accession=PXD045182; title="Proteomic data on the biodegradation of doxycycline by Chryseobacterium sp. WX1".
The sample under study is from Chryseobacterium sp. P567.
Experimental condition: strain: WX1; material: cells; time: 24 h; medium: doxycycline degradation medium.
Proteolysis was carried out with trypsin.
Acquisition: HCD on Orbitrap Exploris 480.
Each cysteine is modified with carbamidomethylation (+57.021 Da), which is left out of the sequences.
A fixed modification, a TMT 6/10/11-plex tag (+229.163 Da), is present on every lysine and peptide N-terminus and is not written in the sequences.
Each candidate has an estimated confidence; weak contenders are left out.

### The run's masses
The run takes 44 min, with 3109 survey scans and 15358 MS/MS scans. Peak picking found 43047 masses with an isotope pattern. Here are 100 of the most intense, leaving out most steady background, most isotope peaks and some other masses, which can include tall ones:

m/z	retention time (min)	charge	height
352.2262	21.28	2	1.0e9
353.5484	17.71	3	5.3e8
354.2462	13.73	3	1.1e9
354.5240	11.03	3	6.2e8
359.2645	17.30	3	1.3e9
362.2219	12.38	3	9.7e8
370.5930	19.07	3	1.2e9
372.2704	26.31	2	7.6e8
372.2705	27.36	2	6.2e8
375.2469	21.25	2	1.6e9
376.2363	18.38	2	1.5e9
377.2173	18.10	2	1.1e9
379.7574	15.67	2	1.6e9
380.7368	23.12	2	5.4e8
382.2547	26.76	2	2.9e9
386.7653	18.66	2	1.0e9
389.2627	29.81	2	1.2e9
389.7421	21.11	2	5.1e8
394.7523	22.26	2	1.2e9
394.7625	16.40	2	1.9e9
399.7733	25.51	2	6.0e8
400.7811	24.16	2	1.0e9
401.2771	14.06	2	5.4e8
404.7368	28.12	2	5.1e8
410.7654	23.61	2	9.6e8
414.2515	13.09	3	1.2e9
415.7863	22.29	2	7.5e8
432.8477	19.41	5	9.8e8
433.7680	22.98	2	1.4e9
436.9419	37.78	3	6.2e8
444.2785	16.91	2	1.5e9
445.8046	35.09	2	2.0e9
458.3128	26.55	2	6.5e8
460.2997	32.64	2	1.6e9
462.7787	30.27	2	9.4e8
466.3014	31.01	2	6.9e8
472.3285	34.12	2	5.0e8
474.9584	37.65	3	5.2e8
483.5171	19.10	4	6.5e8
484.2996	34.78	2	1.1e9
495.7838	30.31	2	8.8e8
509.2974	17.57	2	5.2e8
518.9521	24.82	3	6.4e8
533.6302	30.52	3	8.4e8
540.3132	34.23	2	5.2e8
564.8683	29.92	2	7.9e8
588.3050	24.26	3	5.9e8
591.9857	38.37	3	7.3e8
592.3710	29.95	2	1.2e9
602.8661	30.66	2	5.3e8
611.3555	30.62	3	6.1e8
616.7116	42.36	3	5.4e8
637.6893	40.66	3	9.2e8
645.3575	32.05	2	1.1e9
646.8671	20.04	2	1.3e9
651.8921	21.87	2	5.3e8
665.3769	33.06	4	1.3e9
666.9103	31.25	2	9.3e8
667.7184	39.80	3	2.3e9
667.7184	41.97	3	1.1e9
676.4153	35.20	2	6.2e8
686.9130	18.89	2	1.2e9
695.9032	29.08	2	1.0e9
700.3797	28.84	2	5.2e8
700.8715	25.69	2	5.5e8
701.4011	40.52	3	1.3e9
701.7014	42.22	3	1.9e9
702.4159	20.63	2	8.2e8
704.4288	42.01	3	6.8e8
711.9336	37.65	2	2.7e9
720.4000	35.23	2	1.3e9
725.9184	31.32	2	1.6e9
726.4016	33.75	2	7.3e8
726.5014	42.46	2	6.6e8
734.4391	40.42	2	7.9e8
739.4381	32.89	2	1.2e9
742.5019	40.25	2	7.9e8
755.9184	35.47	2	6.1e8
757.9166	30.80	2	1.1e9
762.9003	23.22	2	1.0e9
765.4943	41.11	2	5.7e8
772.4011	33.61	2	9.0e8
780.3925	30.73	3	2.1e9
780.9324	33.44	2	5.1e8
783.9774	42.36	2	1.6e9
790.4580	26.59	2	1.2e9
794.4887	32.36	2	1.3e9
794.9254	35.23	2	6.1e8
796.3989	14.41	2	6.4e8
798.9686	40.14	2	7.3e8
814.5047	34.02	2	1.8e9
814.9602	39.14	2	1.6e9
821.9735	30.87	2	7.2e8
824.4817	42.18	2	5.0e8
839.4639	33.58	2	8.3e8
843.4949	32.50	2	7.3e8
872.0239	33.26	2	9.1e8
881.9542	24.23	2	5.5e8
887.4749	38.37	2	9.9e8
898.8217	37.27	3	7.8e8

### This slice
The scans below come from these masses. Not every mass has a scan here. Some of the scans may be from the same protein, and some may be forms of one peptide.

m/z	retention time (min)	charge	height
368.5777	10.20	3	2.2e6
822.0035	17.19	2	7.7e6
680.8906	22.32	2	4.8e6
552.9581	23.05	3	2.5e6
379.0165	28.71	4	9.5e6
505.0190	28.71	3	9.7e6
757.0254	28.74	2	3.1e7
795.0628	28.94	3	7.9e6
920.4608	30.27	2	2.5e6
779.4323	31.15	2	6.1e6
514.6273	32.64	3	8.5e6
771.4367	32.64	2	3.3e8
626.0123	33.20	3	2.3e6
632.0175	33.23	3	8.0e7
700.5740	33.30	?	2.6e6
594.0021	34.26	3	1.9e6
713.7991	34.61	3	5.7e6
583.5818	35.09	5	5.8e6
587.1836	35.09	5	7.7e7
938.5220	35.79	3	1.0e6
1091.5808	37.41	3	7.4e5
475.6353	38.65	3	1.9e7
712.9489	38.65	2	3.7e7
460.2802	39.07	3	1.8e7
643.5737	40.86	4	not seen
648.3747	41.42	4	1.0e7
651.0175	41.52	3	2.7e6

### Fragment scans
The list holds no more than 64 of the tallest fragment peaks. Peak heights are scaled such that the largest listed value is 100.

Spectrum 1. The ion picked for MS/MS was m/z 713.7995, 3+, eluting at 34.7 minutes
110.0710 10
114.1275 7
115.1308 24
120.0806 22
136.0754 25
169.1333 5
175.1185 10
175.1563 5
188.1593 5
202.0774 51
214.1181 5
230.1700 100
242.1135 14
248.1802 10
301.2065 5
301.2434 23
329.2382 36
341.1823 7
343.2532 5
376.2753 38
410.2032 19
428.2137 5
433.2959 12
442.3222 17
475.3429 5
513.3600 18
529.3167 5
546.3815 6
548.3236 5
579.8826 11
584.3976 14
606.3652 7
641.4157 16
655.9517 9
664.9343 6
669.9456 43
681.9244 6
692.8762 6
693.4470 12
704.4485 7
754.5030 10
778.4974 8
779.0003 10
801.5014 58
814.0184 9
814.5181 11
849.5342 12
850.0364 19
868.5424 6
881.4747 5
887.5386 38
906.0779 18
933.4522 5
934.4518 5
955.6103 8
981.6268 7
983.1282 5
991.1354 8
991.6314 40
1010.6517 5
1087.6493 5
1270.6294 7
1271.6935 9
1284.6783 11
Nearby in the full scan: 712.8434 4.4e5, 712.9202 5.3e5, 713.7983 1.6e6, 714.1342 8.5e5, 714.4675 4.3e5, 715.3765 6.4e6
Top hit: VIAAGIGGLKPGTAVK [99%]
Fragment annotation: 230.17 cleaved tag; 301.24 a(1); 329.24 b(1); 376.28 y(1); 442.32 b(2); 475.34 y(2); 513.36 b(3); 546.38 y(3); 579.88 y(7)^2; 584.40 b(4); 641.42 b(5); 664.93 y(9)^2; 669.95 b(10)^2; 693.45 y(10)^2; 704.45 y(5); 754.50 b(6); 778.50 y(12)^2; 779.00 y(12)^2 iso1; 801.50 y(6); 814.02 y(13)^2; 814.52 y(13)^2 iso1; 849.53 y(14)^2; 850.04 y(14)^2 iso1; 868.54 b(8); 906.08 y(15)^2; 981.63 b(9)

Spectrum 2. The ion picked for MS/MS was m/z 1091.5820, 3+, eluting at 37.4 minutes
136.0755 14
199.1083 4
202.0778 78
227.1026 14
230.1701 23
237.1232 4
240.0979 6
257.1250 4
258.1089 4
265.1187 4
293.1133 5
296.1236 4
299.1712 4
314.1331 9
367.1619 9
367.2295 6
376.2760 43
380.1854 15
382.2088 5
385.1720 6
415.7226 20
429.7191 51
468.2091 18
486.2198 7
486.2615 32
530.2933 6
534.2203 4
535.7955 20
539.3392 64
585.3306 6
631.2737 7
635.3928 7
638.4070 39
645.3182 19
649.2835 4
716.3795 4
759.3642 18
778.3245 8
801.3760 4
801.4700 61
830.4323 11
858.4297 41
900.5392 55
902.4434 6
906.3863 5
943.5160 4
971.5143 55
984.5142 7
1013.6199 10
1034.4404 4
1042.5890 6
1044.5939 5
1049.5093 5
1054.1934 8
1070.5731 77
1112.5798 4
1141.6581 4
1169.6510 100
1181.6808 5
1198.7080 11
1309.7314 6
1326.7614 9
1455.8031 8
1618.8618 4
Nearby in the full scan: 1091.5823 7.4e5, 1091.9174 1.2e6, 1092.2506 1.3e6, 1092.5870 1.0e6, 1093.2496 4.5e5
Top hit: HYDNVLVVPESATYEQQGIVYVYK [99%]
Fragment annotation: 136.08 imm(Y); 199.11 PE-CO internal; 227.10 PE internal; 230.17 cleaved tag; 237.12 TY-CO internal; 240.10 EQ-H2O internal; 257.13 QQ internal; 258.11 EQ internal; 265.12 TY internal; 293.11 YE internal; 296.12 PES-H2O internal; 299.17 QGI internal; 314.13 PES internal; 367.23 b(1); 376.28 y(1); 380.19 b(4)^2; 385.17 PESA internal; 429.72 b(5)^2; 486.22 PESAT internal; 486.26 b(6)^2; 530.29 b(2); 535.80 b(7)^2; 539.34 y(2); 585.33 b(8)^2; 638.41 y(3); 645.32 b(3); 649.28 PESATY internal; 759.36 b(4); 801.47 y(4); 830.43 a(5); 858.43 b(5); 900.54 y(5); 943.52 a(6); 971.51 b(6); 1013.62 y(6); 1141.66 a(8); 1169.65 b(8); 1181.68 y(8)-NH3; 1198.71 y(8); 1309.73 y(9)-NH3; 1326.76 y(9); 1455.80 y(10); 1618.86 y(11)

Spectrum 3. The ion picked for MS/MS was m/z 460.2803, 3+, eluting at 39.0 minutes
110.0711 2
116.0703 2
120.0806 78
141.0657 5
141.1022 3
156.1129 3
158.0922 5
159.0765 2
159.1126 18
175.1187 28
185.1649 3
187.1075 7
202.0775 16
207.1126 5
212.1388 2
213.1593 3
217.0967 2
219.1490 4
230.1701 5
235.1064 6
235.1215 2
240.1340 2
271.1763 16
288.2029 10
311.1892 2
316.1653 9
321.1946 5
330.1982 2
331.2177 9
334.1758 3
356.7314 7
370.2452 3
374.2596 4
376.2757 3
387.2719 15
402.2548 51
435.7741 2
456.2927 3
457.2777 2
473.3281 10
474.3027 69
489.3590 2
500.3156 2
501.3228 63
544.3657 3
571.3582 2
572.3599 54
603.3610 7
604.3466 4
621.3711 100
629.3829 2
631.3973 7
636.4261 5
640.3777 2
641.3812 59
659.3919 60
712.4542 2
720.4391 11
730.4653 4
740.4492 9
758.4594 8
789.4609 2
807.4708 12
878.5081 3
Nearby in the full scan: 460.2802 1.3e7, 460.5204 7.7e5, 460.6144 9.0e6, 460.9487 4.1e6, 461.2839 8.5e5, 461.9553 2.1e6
Top hit: TAVASVFSVIR [99%]
Fragment annotation: 120.08 imm(F); 141.07 AS-H2O internal; 158.09 y(1)-NH3; 159.08 AS internal; 159.11 SV-CO internal; 175.12 y(1); 185.16 VI-CO internal; 187.11 SV internal; 207.11 FS-CO internal; 213.16 VI internal; 217.10 FS-H2O internal; 230.17 cleaved tag; 235.11 FS internal; 271.18 y(2)-NH3; 288.20 y(2); 311.19 y(5)^2; 316.17 SVF-H2O internal; 331.22 b(1); 334.18 SVF internal; 370.25 y(3)-NH3; 374.26 a(2); 387.27 y(3); 402.25 b(2); 456.29 y(4)-H2O; 457.28 y(4)-NH3; 473.33 a(3); 474.30 y(4); 501.32 b(3); 544.37 a(4); 572.36 b(4); 603.36 y(5)-H2O; 604.35 y(5)-NH3; 621.37 y(5); 631.40 a(5); 641.38 b(5)-H2O; 659.39 b(5); 720.44 y(6); 730.47 a(6); 740.45 b(6)-H2O; 758.46 b(6); 789.46 y(7)-H2O; 807.47 y(7); 878.51 y(8)

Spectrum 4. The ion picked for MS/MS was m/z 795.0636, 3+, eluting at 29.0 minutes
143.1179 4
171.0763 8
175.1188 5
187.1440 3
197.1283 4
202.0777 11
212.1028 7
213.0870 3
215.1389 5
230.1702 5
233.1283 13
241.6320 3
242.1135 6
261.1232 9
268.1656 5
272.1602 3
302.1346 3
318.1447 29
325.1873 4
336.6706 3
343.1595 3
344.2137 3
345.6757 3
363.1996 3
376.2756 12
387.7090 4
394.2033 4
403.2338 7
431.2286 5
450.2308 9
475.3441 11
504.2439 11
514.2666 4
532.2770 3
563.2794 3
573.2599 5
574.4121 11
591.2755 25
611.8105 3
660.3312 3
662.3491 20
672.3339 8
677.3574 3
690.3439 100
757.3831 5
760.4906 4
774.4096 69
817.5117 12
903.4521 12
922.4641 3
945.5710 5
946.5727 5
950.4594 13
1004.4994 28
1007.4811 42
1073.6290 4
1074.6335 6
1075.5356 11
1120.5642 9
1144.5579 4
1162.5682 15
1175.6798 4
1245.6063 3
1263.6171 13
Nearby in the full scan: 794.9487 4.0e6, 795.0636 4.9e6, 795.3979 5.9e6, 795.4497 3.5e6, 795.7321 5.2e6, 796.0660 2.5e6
Top hit: NCSVPYGITSATEPNISSTR [99%]
Fragment annotation: 175.12 y(1); 187.14 IT-CO internal; 197.13 VP internal; 212.10 PN internal; 215.14 IT internal; 230.17 cleaved tag; 233.13 PY-CO internal; 261.12 PY internal; 272.16 GIT internal; 302.13 ATE internal; 318.14 PYG internal; 325.19 PNI internal; 344.21 b(1); 363.20 y(3); 387.71 y(7)^2; 431.23 PYGI internal; 450.23 y(4); 504.24 b(2); 532.28 PYGIT internal; 563.28 a(3); 573.26 b(3)-H2O; 591.28 b(3); 660.33 y(6)-NH3; 662.35 a(4); 672.33 b(4)-H2O; 677.36 y(6); 690.34 b(4); 757.38 y(7)-NH3; 774.41 y(7); 903.45 y(8); 922.46 a(6); 950.46 b(6); 1004.50 y(9); 1007.48 b(7); 1075.54 y(10); 1120.56 b(8); 1144.56 y(11)-H2O; 1162.57 y(11); 1245.61 y(12)-H2O; 1263.62 y(12)

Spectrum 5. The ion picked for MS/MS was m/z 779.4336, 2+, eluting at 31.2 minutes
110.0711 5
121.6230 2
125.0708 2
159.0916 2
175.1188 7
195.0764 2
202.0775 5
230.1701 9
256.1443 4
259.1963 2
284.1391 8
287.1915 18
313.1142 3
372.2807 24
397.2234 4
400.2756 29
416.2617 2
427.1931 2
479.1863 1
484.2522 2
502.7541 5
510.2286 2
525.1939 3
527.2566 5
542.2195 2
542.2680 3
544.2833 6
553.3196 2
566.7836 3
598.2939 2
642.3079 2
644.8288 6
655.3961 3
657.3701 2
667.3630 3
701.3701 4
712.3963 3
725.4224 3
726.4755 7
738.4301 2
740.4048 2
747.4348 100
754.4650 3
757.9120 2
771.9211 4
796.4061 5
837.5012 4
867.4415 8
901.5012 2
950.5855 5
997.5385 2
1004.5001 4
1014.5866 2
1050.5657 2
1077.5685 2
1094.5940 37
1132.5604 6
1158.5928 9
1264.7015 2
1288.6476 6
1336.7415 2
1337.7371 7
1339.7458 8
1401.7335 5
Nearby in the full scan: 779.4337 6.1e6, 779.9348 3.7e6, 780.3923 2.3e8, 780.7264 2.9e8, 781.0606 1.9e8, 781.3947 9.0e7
Top hit: GIPGTVM(ox)LPGTNR [99%]
Fragment annotation: 175.12 y(1); 230.17 cleaved tag; 259.20 a(1); 287.19 b(1); 372.28 a(2); 400.28 b(2); 527.26 y(5)-NH3; 544.28 y(5); 655.40 b(5); 657.37 y(6); 726.48 a(6); 740.40 y(7)-CH4SO; 747.43 parent-CH4SO^2; 754.47 b(6); 837.50 b(7)-CH4SO; 901.50 b(7); 950.59 b(8)-CH4SO; 997.54 y(10)-CH4SO; 1014.59 b(8); 1094.59 y(11)-CH4SO; 1158.59 y(11)

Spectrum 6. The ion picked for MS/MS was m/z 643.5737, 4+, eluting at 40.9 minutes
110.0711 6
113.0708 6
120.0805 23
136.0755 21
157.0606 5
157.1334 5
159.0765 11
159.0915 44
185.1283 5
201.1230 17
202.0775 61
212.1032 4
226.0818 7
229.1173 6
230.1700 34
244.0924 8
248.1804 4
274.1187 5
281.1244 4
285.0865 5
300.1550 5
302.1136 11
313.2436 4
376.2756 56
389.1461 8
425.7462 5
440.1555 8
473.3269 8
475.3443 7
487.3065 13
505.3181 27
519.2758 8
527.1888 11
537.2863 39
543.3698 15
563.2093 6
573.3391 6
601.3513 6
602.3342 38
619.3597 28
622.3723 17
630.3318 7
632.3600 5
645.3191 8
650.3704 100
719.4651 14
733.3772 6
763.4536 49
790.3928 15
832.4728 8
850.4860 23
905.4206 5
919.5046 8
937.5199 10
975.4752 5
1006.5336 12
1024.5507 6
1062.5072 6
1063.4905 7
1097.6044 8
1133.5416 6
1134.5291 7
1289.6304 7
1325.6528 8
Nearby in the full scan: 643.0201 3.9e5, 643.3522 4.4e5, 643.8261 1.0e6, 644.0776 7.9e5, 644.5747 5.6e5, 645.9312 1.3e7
Top hit: no peptide assigned

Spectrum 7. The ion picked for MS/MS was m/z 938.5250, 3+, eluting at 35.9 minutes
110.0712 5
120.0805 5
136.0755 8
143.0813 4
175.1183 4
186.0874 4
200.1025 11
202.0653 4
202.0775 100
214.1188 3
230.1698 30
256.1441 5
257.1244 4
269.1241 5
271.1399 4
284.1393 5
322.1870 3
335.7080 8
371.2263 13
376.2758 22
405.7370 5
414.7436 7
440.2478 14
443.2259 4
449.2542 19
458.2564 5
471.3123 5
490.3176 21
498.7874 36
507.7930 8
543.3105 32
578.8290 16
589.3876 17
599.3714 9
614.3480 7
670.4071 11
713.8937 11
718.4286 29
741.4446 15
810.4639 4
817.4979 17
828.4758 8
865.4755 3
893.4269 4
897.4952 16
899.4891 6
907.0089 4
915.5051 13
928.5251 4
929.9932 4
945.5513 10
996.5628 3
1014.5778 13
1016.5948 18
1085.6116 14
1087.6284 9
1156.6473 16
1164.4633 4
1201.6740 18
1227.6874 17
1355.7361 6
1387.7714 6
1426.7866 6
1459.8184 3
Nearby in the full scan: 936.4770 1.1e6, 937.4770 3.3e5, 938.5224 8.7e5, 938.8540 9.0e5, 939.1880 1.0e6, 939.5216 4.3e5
Top hit: AGIGAAASSVAAAQASVNAAQVEVNK [99%]
Fragment annotation: 143.08 AA internal; 186.09 NA internal; 200.10 AQ internal; 214.12 VN internal; 230.17 cleaved tag; 257.12 NAA internal; 271.14 AAQ internal; 376.28 y(1); 471.31 b(3); 490.32 y(2); 589.39 y(3); 599.37 b(5); 670.41 b(6); 718.43 y(4); 741.44 b(7); 810.46 b(8)-H2O; 817.50 y(5); 828.48 b(8); 897.50 b(9)-H2O; 915.51 b(9); 928.53 y(6)-NH3; 945.55 y(6); 996.56 b(10)-H2O; 1014.58 b(10); 1016.59 y(7); 1085.61 b(11); 1087.63 y(8); 1156.65 b(12); 1201.67 y(9); 1227.69 b(13); 1355.74 b(14); 1387.77 y(11); 1426.79 b(15)

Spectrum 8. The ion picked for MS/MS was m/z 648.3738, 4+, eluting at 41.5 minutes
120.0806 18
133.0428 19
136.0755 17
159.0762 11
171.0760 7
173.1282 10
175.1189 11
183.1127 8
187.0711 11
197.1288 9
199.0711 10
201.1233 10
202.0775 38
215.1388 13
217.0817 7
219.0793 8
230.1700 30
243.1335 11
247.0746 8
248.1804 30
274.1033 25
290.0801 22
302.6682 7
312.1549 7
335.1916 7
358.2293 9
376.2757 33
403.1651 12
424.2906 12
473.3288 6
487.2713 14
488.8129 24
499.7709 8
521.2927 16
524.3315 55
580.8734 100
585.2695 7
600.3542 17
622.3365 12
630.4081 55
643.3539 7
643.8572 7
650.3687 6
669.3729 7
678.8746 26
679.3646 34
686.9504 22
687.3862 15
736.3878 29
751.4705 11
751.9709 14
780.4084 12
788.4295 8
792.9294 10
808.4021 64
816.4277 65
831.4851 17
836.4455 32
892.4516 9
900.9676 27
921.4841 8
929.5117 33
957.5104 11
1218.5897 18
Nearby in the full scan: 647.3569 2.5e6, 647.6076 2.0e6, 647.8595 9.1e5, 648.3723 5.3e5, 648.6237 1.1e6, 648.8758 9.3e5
Top hit: EQLSEICELVIAENKK [99%]
Fragment annotation: 133.04 imm(C(cam)); 173.13 LS-CO internal; 183.11 LS-H2O internal; 199.07 SE-H2O internal; 201.12 LS internal; 215.14 EI-CO internal; 217.08 SE internal; 230.17 cleaved tag; 243.13 EI internal; 290.08 CE internal; 376.28 y(1); 403.17 EIC internal; 424.29 y(3)^2; 487.27 b(2); 488.81 y(4)^2; 524.33 y(5)^2; 580.87 y(6)^2; 600.35 b(3); 630.41 y(7)^2; 669.37 b(4)-H2O; 686.95 y(8)^2; 687.39 b(4); 751.47 y(9)^2; 751.97 y(9)^2 iso1; 788.43 a(5); 816.43 b(5); 831.49 y(10)^2; 929.51 b(6); 1218.59 b(8)

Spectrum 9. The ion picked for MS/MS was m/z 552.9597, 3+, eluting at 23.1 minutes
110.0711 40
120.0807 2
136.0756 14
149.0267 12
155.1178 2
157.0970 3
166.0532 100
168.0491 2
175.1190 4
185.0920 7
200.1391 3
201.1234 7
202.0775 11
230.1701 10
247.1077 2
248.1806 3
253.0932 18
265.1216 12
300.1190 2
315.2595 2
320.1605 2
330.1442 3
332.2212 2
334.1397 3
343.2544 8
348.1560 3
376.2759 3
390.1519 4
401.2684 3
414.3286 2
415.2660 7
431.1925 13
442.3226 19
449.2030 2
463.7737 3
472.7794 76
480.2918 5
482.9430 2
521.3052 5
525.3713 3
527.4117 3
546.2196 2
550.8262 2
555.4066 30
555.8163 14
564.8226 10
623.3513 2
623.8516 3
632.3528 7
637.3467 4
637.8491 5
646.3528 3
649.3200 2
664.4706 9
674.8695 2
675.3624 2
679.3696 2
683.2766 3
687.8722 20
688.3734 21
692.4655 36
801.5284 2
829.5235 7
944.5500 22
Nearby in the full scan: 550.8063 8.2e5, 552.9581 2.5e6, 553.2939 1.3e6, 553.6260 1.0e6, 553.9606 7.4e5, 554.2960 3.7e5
Top hit: LVIHHDPSYTVM(ox) [99%]
Fragment annotation: 110.07 imm(H); 136.08 imm(Y); 157.10 PS-CO internal; 166.05 y(1); 185.09 PS internal; 201.12 y(2)-CH4SO; 230.17 cleaved tag; 253.09 HD internal; 265.12 y(2); 300.12 DPS internal; 315.26 a(1); 343.25 b(1); 348.16 y(3)-H2O; 390.15 HHD internal; 414.33 a(2); 415.27 b(5)^2; 442.32 b(2); 449.20 PSYT internal; 463.77 b(6)-H2O^2; 472.78 b(6)^2; 521.31 b(7)^2; 527.41 a(3); 555.41 b(3); 555.82 b(8)-H2O^2; 564.82 b(8)^2; 637.35 b(9)-H2O^2; 637.85 b(9)-H2O^2 iso1; 646.35 b(9)^2; 649.32 y(6)-CH4SO; 664.47 a(4); 687.87 b(10)-H2O^2; 688.37 b(10)-H2O^2 iso1; 692.47 b(4); 801.53 a(5); 829.52 b(5); 944.55 b(6)

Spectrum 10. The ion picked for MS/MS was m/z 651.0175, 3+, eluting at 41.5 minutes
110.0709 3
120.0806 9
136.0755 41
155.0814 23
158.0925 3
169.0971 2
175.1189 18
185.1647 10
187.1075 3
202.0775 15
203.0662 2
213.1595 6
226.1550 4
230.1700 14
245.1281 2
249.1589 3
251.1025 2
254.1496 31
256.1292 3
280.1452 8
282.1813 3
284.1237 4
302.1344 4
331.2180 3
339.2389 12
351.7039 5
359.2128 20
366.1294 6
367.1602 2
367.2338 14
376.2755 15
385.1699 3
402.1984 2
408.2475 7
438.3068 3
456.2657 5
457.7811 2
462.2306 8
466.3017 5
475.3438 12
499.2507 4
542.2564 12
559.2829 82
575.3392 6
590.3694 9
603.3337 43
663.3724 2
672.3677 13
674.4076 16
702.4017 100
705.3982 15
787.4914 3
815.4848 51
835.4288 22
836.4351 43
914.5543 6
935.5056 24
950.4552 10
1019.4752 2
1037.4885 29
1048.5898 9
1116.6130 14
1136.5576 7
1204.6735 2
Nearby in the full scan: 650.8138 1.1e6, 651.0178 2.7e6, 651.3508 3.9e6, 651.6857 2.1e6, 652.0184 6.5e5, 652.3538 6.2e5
Top hit: EPFVIVSDYIPGTER [99%]
Fragment annotation: 120.08 imm(F); 136.08 imm(Y); 155.08 PG internal; 158.09 y(1)-NH3; 169.10 VS-H2O internal; 175.12 y(1); 185.16 VI-CO internal; 187.11 VS internal; 203.07 SD internal; 213.16 VI internal; 230.17 cleaved tag; 245.13 PF internal; 256.13 PGT internal; 280.15 y(5)^2; 284.12 VSD-H2O internal; 302.13 VSD internal; 331.22 a(1); 359.21 b(1); 366.13 SDY internal; 385.17 PGTE internal; 456.27 b(2); 462.23 y(4); 542.26 y(5)-NH3; 559.28 y(5); 575.34 a(3); 603.33 b(3); 672.37 y(6); 674.41 a(4); 702.40 b(4); 787.49 a(5); 815.48 b(5); 835.43 y(7); 914.55 b(6); 950.46 y(8); 1019.48 y(9)-H2O; 1037.49 y(9); 1116.61 b(8); 1136.56 y(10)

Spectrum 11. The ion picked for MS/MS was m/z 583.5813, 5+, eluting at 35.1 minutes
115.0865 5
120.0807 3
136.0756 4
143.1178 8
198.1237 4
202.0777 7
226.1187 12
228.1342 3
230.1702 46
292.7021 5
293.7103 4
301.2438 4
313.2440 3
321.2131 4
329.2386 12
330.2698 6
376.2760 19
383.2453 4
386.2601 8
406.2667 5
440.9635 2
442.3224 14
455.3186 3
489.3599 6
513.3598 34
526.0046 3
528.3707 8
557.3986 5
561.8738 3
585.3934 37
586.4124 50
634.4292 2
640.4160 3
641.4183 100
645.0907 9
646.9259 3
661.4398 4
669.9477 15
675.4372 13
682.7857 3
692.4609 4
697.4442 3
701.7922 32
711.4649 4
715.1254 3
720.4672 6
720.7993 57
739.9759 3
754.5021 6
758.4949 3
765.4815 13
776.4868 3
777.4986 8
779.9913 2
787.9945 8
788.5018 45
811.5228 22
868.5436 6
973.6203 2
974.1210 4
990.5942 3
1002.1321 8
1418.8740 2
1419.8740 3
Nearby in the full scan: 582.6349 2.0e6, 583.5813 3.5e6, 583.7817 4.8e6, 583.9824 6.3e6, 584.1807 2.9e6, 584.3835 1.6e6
Against scan 1, this peptide measures about 774.49 Da heavier. Shared peaks include that scan's b(1), b(2), b(3), b(5), b(6), b(8), b(10)^2 and y(1).
Top hit: VIAAGIGGLKPGT(-h2o)AVKPQPIK [80%]
Fragment annotation: 198.12 PQ-CO internal; 226.12 PQ internal; 228.13 GIG internal; 230.17 cleaved tag; 293.71 y(3)^2; 301.24 a(1); 329.24 b(1); 376.28 y(1); 406.27 y(5)^2; 442.32 b(2); 455.32 KP internal; 489.36 y(2); 513.36 b(3); 526.00 y(11)^3; 528.37 GLK internal; 585.39 GGLK internal; 586.41 y(3); 634.43 y(7)^2; 641.42 b(5); 645.09 y(12)^3; 661.44 b(10)-NH3^2; 669.95 b(10)^2; 682.79 y(13)^3; 697.44 y(4)-NH3; 701.79 b(16)^3; 711.46 y(9)^2; 720.80 y(15)^3; 739.98 y(10)^2; 754.50 b(6); 758.49 y(16)^3; 765.48 PGT(-h2o)AVK internal; 777.50 y(17)^3; 779.99 b(13)-NH3^2; 788.50 b(13)^2; 811.52 b(7); 868.54 b(8)

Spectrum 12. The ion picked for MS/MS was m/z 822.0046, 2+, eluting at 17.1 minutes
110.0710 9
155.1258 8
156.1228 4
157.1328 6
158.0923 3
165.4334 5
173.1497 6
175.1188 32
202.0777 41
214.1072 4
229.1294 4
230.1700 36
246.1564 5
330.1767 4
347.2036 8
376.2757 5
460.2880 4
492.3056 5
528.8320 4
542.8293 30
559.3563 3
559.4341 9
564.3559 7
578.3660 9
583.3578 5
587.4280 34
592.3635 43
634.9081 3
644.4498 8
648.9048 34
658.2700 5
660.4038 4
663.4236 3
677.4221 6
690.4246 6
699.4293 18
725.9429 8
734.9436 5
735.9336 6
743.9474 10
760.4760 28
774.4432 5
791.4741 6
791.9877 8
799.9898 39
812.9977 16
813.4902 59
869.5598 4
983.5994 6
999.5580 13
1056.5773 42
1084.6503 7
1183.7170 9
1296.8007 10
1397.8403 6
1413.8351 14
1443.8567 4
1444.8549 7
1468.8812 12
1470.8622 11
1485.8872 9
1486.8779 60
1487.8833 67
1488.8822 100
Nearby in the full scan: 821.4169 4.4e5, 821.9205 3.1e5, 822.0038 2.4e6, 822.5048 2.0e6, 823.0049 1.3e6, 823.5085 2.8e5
Top hit: KGPQNTVITAR [99%]
Fragment annotation: 158.09 y(1)-NH3; 175.12 y(1); 229.13 y(2)-NH3; 230.17 cleaved tag; 246.16 y(2); 330.18 y(3)-NH3; 347.20 y(3); 460.29 y(4); 492.31 b(5)^2; 542.83 b(6)^2; 559.36 y(5); 559.43 a(1); 583.36 b(7)-H2O^2; 587.43 b(1); 592.36 b(7)^2; 644.45 b(2); 648.90 b(8)^2; 660.40 y(6); 690.42 b(9)-H2O^2; 699.43 b(9)^2; 725.94 b(10)-H2O^2; 734.94 b(10)^2; 774.44 y(7); 813.00 parent-H2O^2; 813.49 parent-NH3^2; 869.56 b(4); 983.60 b(5); 999.56 y(9); 1056.58 y(10); 1084.65 b(6); 1183.72 b(7); 1296.80 b(8); 1397.84 b(9); 1468.88 b(10)

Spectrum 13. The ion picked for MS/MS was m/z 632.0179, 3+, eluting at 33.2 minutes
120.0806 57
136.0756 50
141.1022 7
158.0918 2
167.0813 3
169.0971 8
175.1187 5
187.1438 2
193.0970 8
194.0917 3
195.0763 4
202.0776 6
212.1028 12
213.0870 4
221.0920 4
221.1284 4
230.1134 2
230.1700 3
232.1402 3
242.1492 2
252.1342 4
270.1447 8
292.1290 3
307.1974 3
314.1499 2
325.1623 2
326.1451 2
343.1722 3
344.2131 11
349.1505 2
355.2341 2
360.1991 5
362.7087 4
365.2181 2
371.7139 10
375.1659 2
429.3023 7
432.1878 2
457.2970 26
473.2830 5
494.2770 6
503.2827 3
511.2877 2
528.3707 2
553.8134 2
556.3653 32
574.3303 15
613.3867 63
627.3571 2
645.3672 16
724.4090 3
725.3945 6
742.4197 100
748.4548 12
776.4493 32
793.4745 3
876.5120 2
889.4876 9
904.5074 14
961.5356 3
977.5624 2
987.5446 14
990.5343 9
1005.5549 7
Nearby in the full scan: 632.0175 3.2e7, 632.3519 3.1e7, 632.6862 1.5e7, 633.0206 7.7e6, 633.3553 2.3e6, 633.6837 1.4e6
Top hit: NIVGYQTFPATIQGR [99%]
Fragment annotation: 120.08 imm(F); 136.08 imm(Y); 141.10 PA-CO internal; 158.09 y(1)-NH3; 169.10 PA internal; 175.12 y(1); 193.10 GY-CO internal; 212.10 QT-H2O internal; 221.09 GY internal; 230.11 QT internal; 230.17 cleaved tag; 232.14 y(2); 242.15 IQ internal; 252.13 PAT-H2O internal; 270.14 PAT internal; 292.13 YQ internal; 343.17 y(3)-NH3; 344.21 b(1); 349.15 GYQ internal; 360.20 y(3); 362.71 y(7)-H2O^2; 371.71 y(7)^2; 429.30 a(2); 457.30 b(2); 473.28 y(4); 511.29 PATIQ internal; 528.37 a(3); 556.37 b(3); 574.33 y(5); 613.39 b(4); 627.36 y(6)-H2O; 645.37 y(6); 724.41 y(7)-H2O; 725.39 y(7)-NH3; 742.42 y(7); 748.45 a(5); 776.45 b(5); 876.51 a(6); 889.49 y(8); 904.51 b(6); 977.56 a(7); 987.54 b(7)-H2O; 990.53 y(9); 1005.55 b(7)

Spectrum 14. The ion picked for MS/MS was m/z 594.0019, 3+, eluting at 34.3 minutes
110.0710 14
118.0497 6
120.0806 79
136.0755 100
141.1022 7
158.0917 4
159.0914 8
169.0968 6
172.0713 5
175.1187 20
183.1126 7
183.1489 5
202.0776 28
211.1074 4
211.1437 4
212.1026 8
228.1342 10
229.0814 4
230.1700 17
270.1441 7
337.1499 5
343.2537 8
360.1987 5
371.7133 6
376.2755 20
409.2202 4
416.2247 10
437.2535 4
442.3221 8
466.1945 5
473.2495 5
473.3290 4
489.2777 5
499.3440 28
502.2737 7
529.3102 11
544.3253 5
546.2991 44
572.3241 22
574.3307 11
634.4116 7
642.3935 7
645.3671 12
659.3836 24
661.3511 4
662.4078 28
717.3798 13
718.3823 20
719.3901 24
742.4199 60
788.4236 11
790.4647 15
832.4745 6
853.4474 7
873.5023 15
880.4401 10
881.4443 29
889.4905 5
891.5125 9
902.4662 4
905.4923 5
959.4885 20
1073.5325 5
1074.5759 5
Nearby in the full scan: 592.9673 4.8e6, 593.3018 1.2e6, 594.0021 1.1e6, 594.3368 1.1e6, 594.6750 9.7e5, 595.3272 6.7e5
Compared with scan 13, the neutral mass is about 114.05 Da lighter. Shared peaks include that scan's y(1), y(3), y(5), y(6), y(7), y(7)^2 and y(8). Moved by the same mass: scan 13's b(2) to 343.25 (b(1) here), b(3) to 442.32 (b(2) here), b(4) to 499.34 (b(3) here), b(5) to 662.41 (b(4) here), b(6) to 790.46 (b(5) here).
Top hit: IVGYQTFPATIQGR [99%]
Fragment annotation: 120.08 imm(F); 136.08 imm(Y); 141.10 PA-CO internal; 158.09 y(1)-NH3; 169.10 PA internal; 175.12 y(1); 230.17 cleaved tag; 270.14 PAT internal; 343.25 b(1); 360.20 y(3); 371.71 y(7)^2; 442.32 b(2); 499.34 b(3); 574.33 y(5); 634.41 a(4); 645.37 y(6); 662.41 b(4); 742.42 y(7); 790.46 b(5); 873.50 b(6)-H2O; 889.49 y(8); 891.51 b(6)

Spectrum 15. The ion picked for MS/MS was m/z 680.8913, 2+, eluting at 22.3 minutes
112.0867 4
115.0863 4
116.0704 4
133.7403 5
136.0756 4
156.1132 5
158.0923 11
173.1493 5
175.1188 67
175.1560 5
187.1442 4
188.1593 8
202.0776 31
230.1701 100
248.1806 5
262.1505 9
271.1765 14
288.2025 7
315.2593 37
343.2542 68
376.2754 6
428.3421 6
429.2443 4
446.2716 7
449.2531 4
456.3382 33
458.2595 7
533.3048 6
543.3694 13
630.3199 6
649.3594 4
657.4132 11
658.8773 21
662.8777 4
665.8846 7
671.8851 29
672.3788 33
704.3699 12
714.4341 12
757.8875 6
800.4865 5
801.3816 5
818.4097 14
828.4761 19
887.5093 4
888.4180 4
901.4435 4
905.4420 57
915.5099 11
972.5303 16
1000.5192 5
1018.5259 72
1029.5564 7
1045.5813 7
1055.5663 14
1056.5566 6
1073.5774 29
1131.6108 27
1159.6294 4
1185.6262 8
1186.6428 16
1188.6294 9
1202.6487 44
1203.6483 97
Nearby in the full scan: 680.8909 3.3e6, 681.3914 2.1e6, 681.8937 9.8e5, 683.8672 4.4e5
Top hit: LLSNGNSGTIR [99%]
Fragment annotation: 112.09 imm(R-NH3); 158.09 y(1)-NH3; 175.12 y(1); 230.17 cleaved tag; 271.18 y(2)-NH3; 288.20 y(2); 315.26 a(1); 343.25 b(1); 428.34 a(2); 429.24 y(4)-NH3; 446.27 y(4); 456.34 b(2); 533.30 y(5); 543.37 b(3); 630.32 y(6)-NH3; 657.41 b(4); 671.89 parent-H2O^2; 672.38 parent-NH3^2; 704.37 y(7); 714.43 b(5); 800.49 a(6); 801.38 y(8)-NH3; 818.41 y(8); 828.48 b(6); 887.51 a(7); 888.42 y(9)-NH3; 905.44 y(9); 915.51 b(7); 972.53 b(8); 1000.52 y(10)-H2O; 1018.53 y(10); 1045.58 a(9); 1055.57 b(9)-H2O; 1056.56 b(9)-NH3; 1073.58 b(9)

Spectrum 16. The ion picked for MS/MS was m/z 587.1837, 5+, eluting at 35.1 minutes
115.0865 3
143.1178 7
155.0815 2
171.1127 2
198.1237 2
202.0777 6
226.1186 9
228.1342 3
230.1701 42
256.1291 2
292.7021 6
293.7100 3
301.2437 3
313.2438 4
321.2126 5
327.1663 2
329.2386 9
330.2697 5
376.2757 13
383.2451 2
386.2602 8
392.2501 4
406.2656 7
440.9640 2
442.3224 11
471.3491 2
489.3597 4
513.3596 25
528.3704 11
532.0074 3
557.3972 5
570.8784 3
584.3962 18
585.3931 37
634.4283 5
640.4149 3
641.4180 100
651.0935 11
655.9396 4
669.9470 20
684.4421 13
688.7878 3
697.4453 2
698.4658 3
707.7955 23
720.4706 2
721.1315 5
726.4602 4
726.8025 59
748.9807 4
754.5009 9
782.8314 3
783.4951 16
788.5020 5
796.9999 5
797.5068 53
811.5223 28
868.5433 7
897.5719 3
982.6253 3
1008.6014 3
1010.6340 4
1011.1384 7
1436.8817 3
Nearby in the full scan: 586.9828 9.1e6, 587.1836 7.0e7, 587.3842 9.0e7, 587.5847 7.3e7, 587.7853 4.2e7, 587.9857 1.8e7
Relative to scan 1, the neutral mass is about 792.51 Da heavier. The peaks in common include that scan's b(2), b(3), b(4), b(5), b(6), b(8), b(10)^2 and y(1).
Top hit: VIAAGIGGLKPGTAVKPQPIK [99%]
Fragment annotation: 143.12 GI-CO internal; 155.08 PG internal; 171.11 GI internal; 198.12 PQ-CO internal; 226.12 PQ internal; 228.13 GIG internal; 230.17 cleaved tag; 256.13 PGT internal; 293.71 y(3)^2; 301.24 a(1); 327.17 PGTA internal; 329.24 b(1); 376.28 y(1); 406.27 y(5)^2; 442.32 b(2); 471.35 y(2)-H2O; 489.36 y(2); 513.36 b(3); 528.37 GLK internal; 532.01 y(11)^3; 584.40 b(4); 585.39 GGLK internal; 634.43 y(7)^2; 641.42 b(5); 651.09 y(12)^3; 669.95 b(10)^2; 688.79 y(13)^3; 697.45 y(4)-NH3; 707.80 b(16)^3; 720.47 y(9)^2; 726.80 y(15)^3; 748.98 y(10)^2; 754.50 b(6); 782.83 b(18)^3; 783.50 PGTAVK internal; 788.50 b(13)-H2O^2; 797.51 b(13)^2; 811.52 b(7); 868.54 b(8)

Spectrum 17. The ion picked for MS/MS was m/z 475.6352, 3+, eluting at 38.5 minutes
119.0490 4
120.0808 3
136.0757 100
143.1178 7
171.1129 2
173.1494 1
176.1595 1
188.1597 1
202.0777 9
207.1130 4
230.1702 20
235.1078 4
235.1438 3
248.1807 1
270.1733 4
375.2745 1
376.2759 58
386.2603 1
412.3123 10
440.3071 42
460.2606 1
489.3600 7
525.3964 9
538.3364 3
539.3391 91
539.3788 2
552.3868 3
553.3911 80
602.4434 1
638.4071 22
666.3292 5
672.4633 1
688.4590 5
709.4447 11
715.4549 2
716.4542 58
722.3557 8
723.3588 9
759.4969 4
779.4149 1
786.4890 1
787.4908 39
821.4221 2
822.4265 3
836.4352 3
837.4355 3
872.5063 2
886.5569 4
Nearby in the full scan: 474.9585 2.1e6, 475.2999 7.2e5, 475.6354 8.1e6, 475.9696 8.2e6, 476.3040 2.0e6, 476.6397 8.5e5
Top hit: PLIYAVYK [99%]
Fragment annotation: 136.08 imm(Y); 143.12 AV-CO internal; 171.11 AV internal; 207.11 YA-CO internal; 230.17 cleaved tag; 235.11 YA internal; 270.17 y(2)^2; 376.28 y(1); 412.31 a(2); 440.31 b(2); 525.40 a(3); 539.34 y(2); 553.39 b(3); 638.41 y(3); 688.46 a(4); 709.44 y(4); 716.45 b(4); 759.50 a(5); 787.49 b(5); 872.51 y(5); 886.56 b(6)

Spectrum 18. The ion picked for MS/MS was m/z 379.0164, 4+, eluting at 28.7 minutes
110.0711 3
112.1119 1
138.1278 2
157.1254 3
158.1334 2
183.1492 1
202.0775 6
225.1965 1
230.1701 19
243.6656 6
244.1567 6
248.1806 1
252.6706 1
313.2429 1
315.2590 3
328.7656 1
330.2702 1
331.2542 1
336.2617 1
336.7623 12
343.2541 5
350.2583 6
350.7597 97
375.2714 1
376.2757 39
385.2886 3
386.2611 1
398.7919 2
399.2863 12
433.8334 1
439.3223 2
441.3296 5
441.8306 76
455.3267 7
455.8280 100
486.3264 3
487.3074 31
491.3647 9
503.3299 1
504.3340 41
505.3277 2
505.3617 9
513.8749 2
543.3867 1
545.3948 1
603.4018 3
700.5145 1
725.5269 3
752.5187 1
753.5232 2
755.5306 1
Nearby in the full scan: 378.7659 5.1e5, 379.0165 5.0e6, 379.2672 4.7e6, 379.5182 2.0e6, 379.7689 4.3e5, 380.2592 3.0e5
Top hit: LKPLVQK [95%]
Fragment annotation: 230.17 cleaved tag; 244.16 y(2)-NH3^2; 252.67 y(2)^2; 315.26 a(1); 343.25 b(1); 350.76 b(2)^2; 376.28 y(1); 399.29 b(3)^2; 455.83 b(4)^2; 486.33 y(2)-H2O; 487.31 y(2)-NH3; 504.33 y(2); 505.36 b(5)^2; 603.40 y(3); 700.51 b(2)

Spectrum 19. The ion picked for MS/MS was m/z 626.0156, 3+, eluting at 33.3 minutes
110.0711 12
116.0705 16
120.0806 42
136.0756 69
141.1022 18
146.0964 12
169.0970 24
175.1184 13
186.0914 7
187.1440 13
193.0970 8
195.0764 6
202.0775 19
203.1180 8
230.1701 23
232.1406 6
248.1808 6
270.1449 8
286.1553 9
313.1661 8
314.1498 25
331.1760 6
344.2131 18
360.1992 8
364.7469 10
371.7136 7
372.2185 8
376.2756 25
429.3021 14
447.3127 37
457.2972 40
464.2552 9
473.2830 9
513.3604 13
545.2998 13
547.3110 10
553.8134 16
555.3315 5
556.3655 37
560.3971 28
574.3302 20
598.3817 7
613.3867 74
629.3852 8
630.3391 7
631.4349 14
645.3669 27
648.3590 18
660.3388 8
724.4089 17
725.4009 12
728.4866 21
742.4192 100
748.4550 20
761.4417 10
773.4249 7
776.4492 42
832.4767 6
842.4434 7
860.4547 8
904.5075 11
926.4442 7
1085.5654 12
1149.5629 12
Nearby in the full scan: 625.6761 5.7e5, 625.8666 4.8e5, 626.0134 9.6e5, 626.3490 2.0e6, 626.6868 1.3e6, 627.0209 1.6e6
Relative to scan 13, this peptide measures about 18.01 Da lighter. Recurring here: scan 13's y(1), y(2), y(3), y(4), y(5), y(6), y(7) and y(7)^2.
Top hit: NIVGYQT(-h2o)FPATIQGR [90%]
Fragment annotation: 120.08 imm(F); 136.08 imm(Y); 141.10 PA-CO internal; 169.10 PA internal; 175.12 y(1); 230.17 cleaved tag; 232.14 y(2); 270.14 PAT internal; 344.21 b(1); 360.20 y(3); 371.71 y(7)^2; 429.30 a(2); 457.30 b(2); 473.28 y(4); 556.37 b(3); 574.33 y(5); 613.39 b(4); 645.37 y(6); 724.41 y(7)-H2O; 742.42 y(7); 748.46 a(5); 776.45 b(5); 904.51 b(6)

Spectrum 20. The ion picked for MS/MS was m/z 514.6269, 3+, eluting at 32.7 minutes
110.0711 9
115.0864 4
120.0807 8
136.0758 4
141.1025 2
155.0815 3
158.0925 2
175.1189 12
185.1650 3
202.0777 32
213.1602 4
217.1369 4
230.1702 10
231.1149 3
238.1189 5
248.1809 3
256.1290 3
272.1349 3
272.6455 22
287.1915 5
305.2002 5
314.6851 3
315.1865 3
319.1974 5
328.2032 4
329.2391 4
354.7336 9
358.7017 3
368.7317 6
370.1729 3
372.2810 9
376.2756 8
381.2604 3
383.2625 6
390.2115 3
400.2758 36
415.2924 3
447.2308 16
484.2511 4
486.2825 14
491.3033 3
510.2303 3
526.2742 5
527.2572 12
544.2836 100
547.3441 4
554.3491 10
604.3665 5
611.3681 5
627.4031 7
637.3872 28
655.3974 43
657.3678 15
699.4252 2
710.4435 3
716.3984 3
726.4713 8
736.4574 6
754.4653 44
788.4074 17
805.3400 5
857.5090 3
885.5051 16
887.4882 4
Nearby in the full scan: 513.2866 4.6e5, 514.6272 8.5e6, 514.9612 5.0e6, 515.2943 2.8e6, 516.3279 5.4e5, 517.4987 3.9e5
Against scan 5, the neutral mass is about 15.99 Da lighter. Recurring here: that scan's b(1), b(2), b(5), b(6), y(1), y(5) and y(6). Shifted by that mass: that scan's b(7) to 885.51.
Top hit: GIPGTVMLPGTNR [99%]
Fragment annotation: 155.08 PG internal; 158.09 y(1)-NH3; 175.12 y(1); 230.17 cleaved tag; 231.11 VM internal; 238.12 PGT-H2O internal; 256.13 PGT internal; 272.13 y(2)-NH3; 272.65 y(5)^2; 287.19 b(1); 370.17 PGTN internal; 372.28 a(2); 390.21 y(3); 400.28 b(2); 447.23 y(4); 526.27 y(5)-H2O; 527.26 y(5)-NH3; 544.28 y(5); 554.35 b(4); 627.40 a(5); 637.39 b(5)-H2O; 655.40 b(5); 657.37 y(6); 726.47 a(6); 736.46 b(6)-H2O; 754.47 b(6); 788.41 y(7); 857.51 a(7); 885.51 b(7)

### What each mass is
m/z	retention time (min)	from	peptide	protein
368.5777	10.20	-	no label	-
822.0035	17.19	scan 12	KGPQNTVITAR	Linear amide C-N hydrolase (A0A5R9PIZ6)
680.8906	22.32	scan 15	LLSNGNSGTIR	Efflux RND transporter periplasmic adaptor subunit (A0A411DTL4)
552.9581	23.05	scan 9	LVIHHDPSYTVM(ox)	Linear amide C-N hydrolase (A0A5R9PIZ6)
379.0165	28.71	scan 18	LKPLVQK	Efflux RND transporter periplasmic adaptor subunit (A0A411DTL4)
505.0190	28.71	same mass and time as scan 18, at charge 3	LKPLVQK	Efflux RND transporter periplasmic adaptor subunit (A0A411DTL4)
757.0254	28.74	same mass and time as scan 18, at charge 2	LKPLVQK	Efflux RND transporter periplasmic adaptor subunit (A0A411DTL4)
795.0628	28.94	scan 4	NCSVPYGITSATEPNISSTR	Linear amide C-N hydrolase (A0A5R9PIZ6)
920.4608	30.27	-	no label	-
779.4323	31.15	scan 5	GIPGTVM(ox)LPGTNR	Linear amide C-N hydrolase (A0A5R9PIZ6)
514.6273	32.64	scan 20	GIPGTVMLPGTNR	Linear amide C-N hydrolase (A0A5R9PIZ6)
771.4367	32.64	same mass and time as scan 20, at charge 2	GIPGTVMLPGTNR	Linear amide C-N hydrolase (A0A5R9PIZ6)
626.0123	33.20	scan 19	NIVGYQT(-h2o)FPATIQGR	Efflux RND transporter periplasmic adaptor subunit (A0A411DTL4)
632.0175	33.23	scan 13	NIVGYQTFPATIQGR	Efflux RND transporter periplasmic adaptor subunit (A0A411DTL4)
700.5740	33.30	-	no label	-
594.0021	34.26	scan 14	IVGYQTFPATIQGR	Efflux RND transporter periplasmic adaptor subunit (A0A411DTL4)
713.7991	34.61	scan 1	VIAAGIGGLKPGTAVK	Efflux RND transporter periplasmic adaptor subunit (A0A411DTL4)
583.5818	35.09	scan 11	VIAAGIGGLKPGT(-h2o)AVKPQPIK (uncertain)	Efflux RND transporter periplasmic adaptor subunit (A0A411DTL4), if the peptide is right
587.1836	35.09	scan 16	VIAAGIGGLKPGTAVKPQPIK	Efflux RND transporter periplasmic adaptor subunit (A0A411DTL4)
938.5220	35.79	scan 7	AGIGAAASSVAAAQASVNAAQVEVNK	Efflux RND transporter periplasmic adaptor subunit (A0A411DTL4)
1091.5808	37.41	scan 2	HYDNVLVVPESATYEQQGIVYVYK	Efflux RND transporter periplasmic adaptor subunit (A0A411DTL4)
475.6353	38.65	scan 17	PLIYAVYK	Aminotransferase class I/II-fold pyridoxal phosphate-dependent enzyme (A0A411DN26)
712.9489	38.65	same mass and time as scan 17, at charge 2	PLIYAVYK	Aminotransferase class I/II-fold pyridoxal phosphate-dependent enzyme (A0A411DN26)
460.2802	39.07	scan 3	TAVASVFSVIR	Linear amide C-N hydrolase (A0A5R9PIZ6)
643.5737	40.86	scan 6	no label	-
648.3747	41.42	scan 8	EQLSEICELVIAENKK	Aminotransferase class I/II-fold pyridoxal phosphate-dependent enzyme (A0A411DN26)
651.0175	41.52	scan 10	EPFVIVSDYIPGTER	Linear amide C-N hydrolase (A0A5R9PIZ6)

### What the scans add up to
- Scans 1, 2, 7, 13, 14, 15, 16, 18 and 19: 8 peptides of Efflux RND transporter periplasmic adaptor subunit (EU348_22140, A0A411DTL4, Chryseobacterium indologenes). These scans cover residues 40-54, 101-133, 292-302, 306-329 and 363-383 of its 395 residues. Scan 11 may belong here too.
- Scans 3, 4, 5, 9, 10, 12 and 20: 6 peptides of Linear amide C-N hydrolase (EG352_09900, A0A5R9PIZ6, Chryseobacterium indologenes). These scans cover residues 30-40, 147-161, 186-197, 215-227 and 250-280 of its 349 residues.
- Scans 8 and 17: 2 peptides of Aminotransferase class I/II-fold pyridoxal phosphate-dependent enzyme (EU348_11375, A0A411DN26, Chryseobacterium indologenes). These scans cover residues 104-111 and 184-199 of its 417 residues.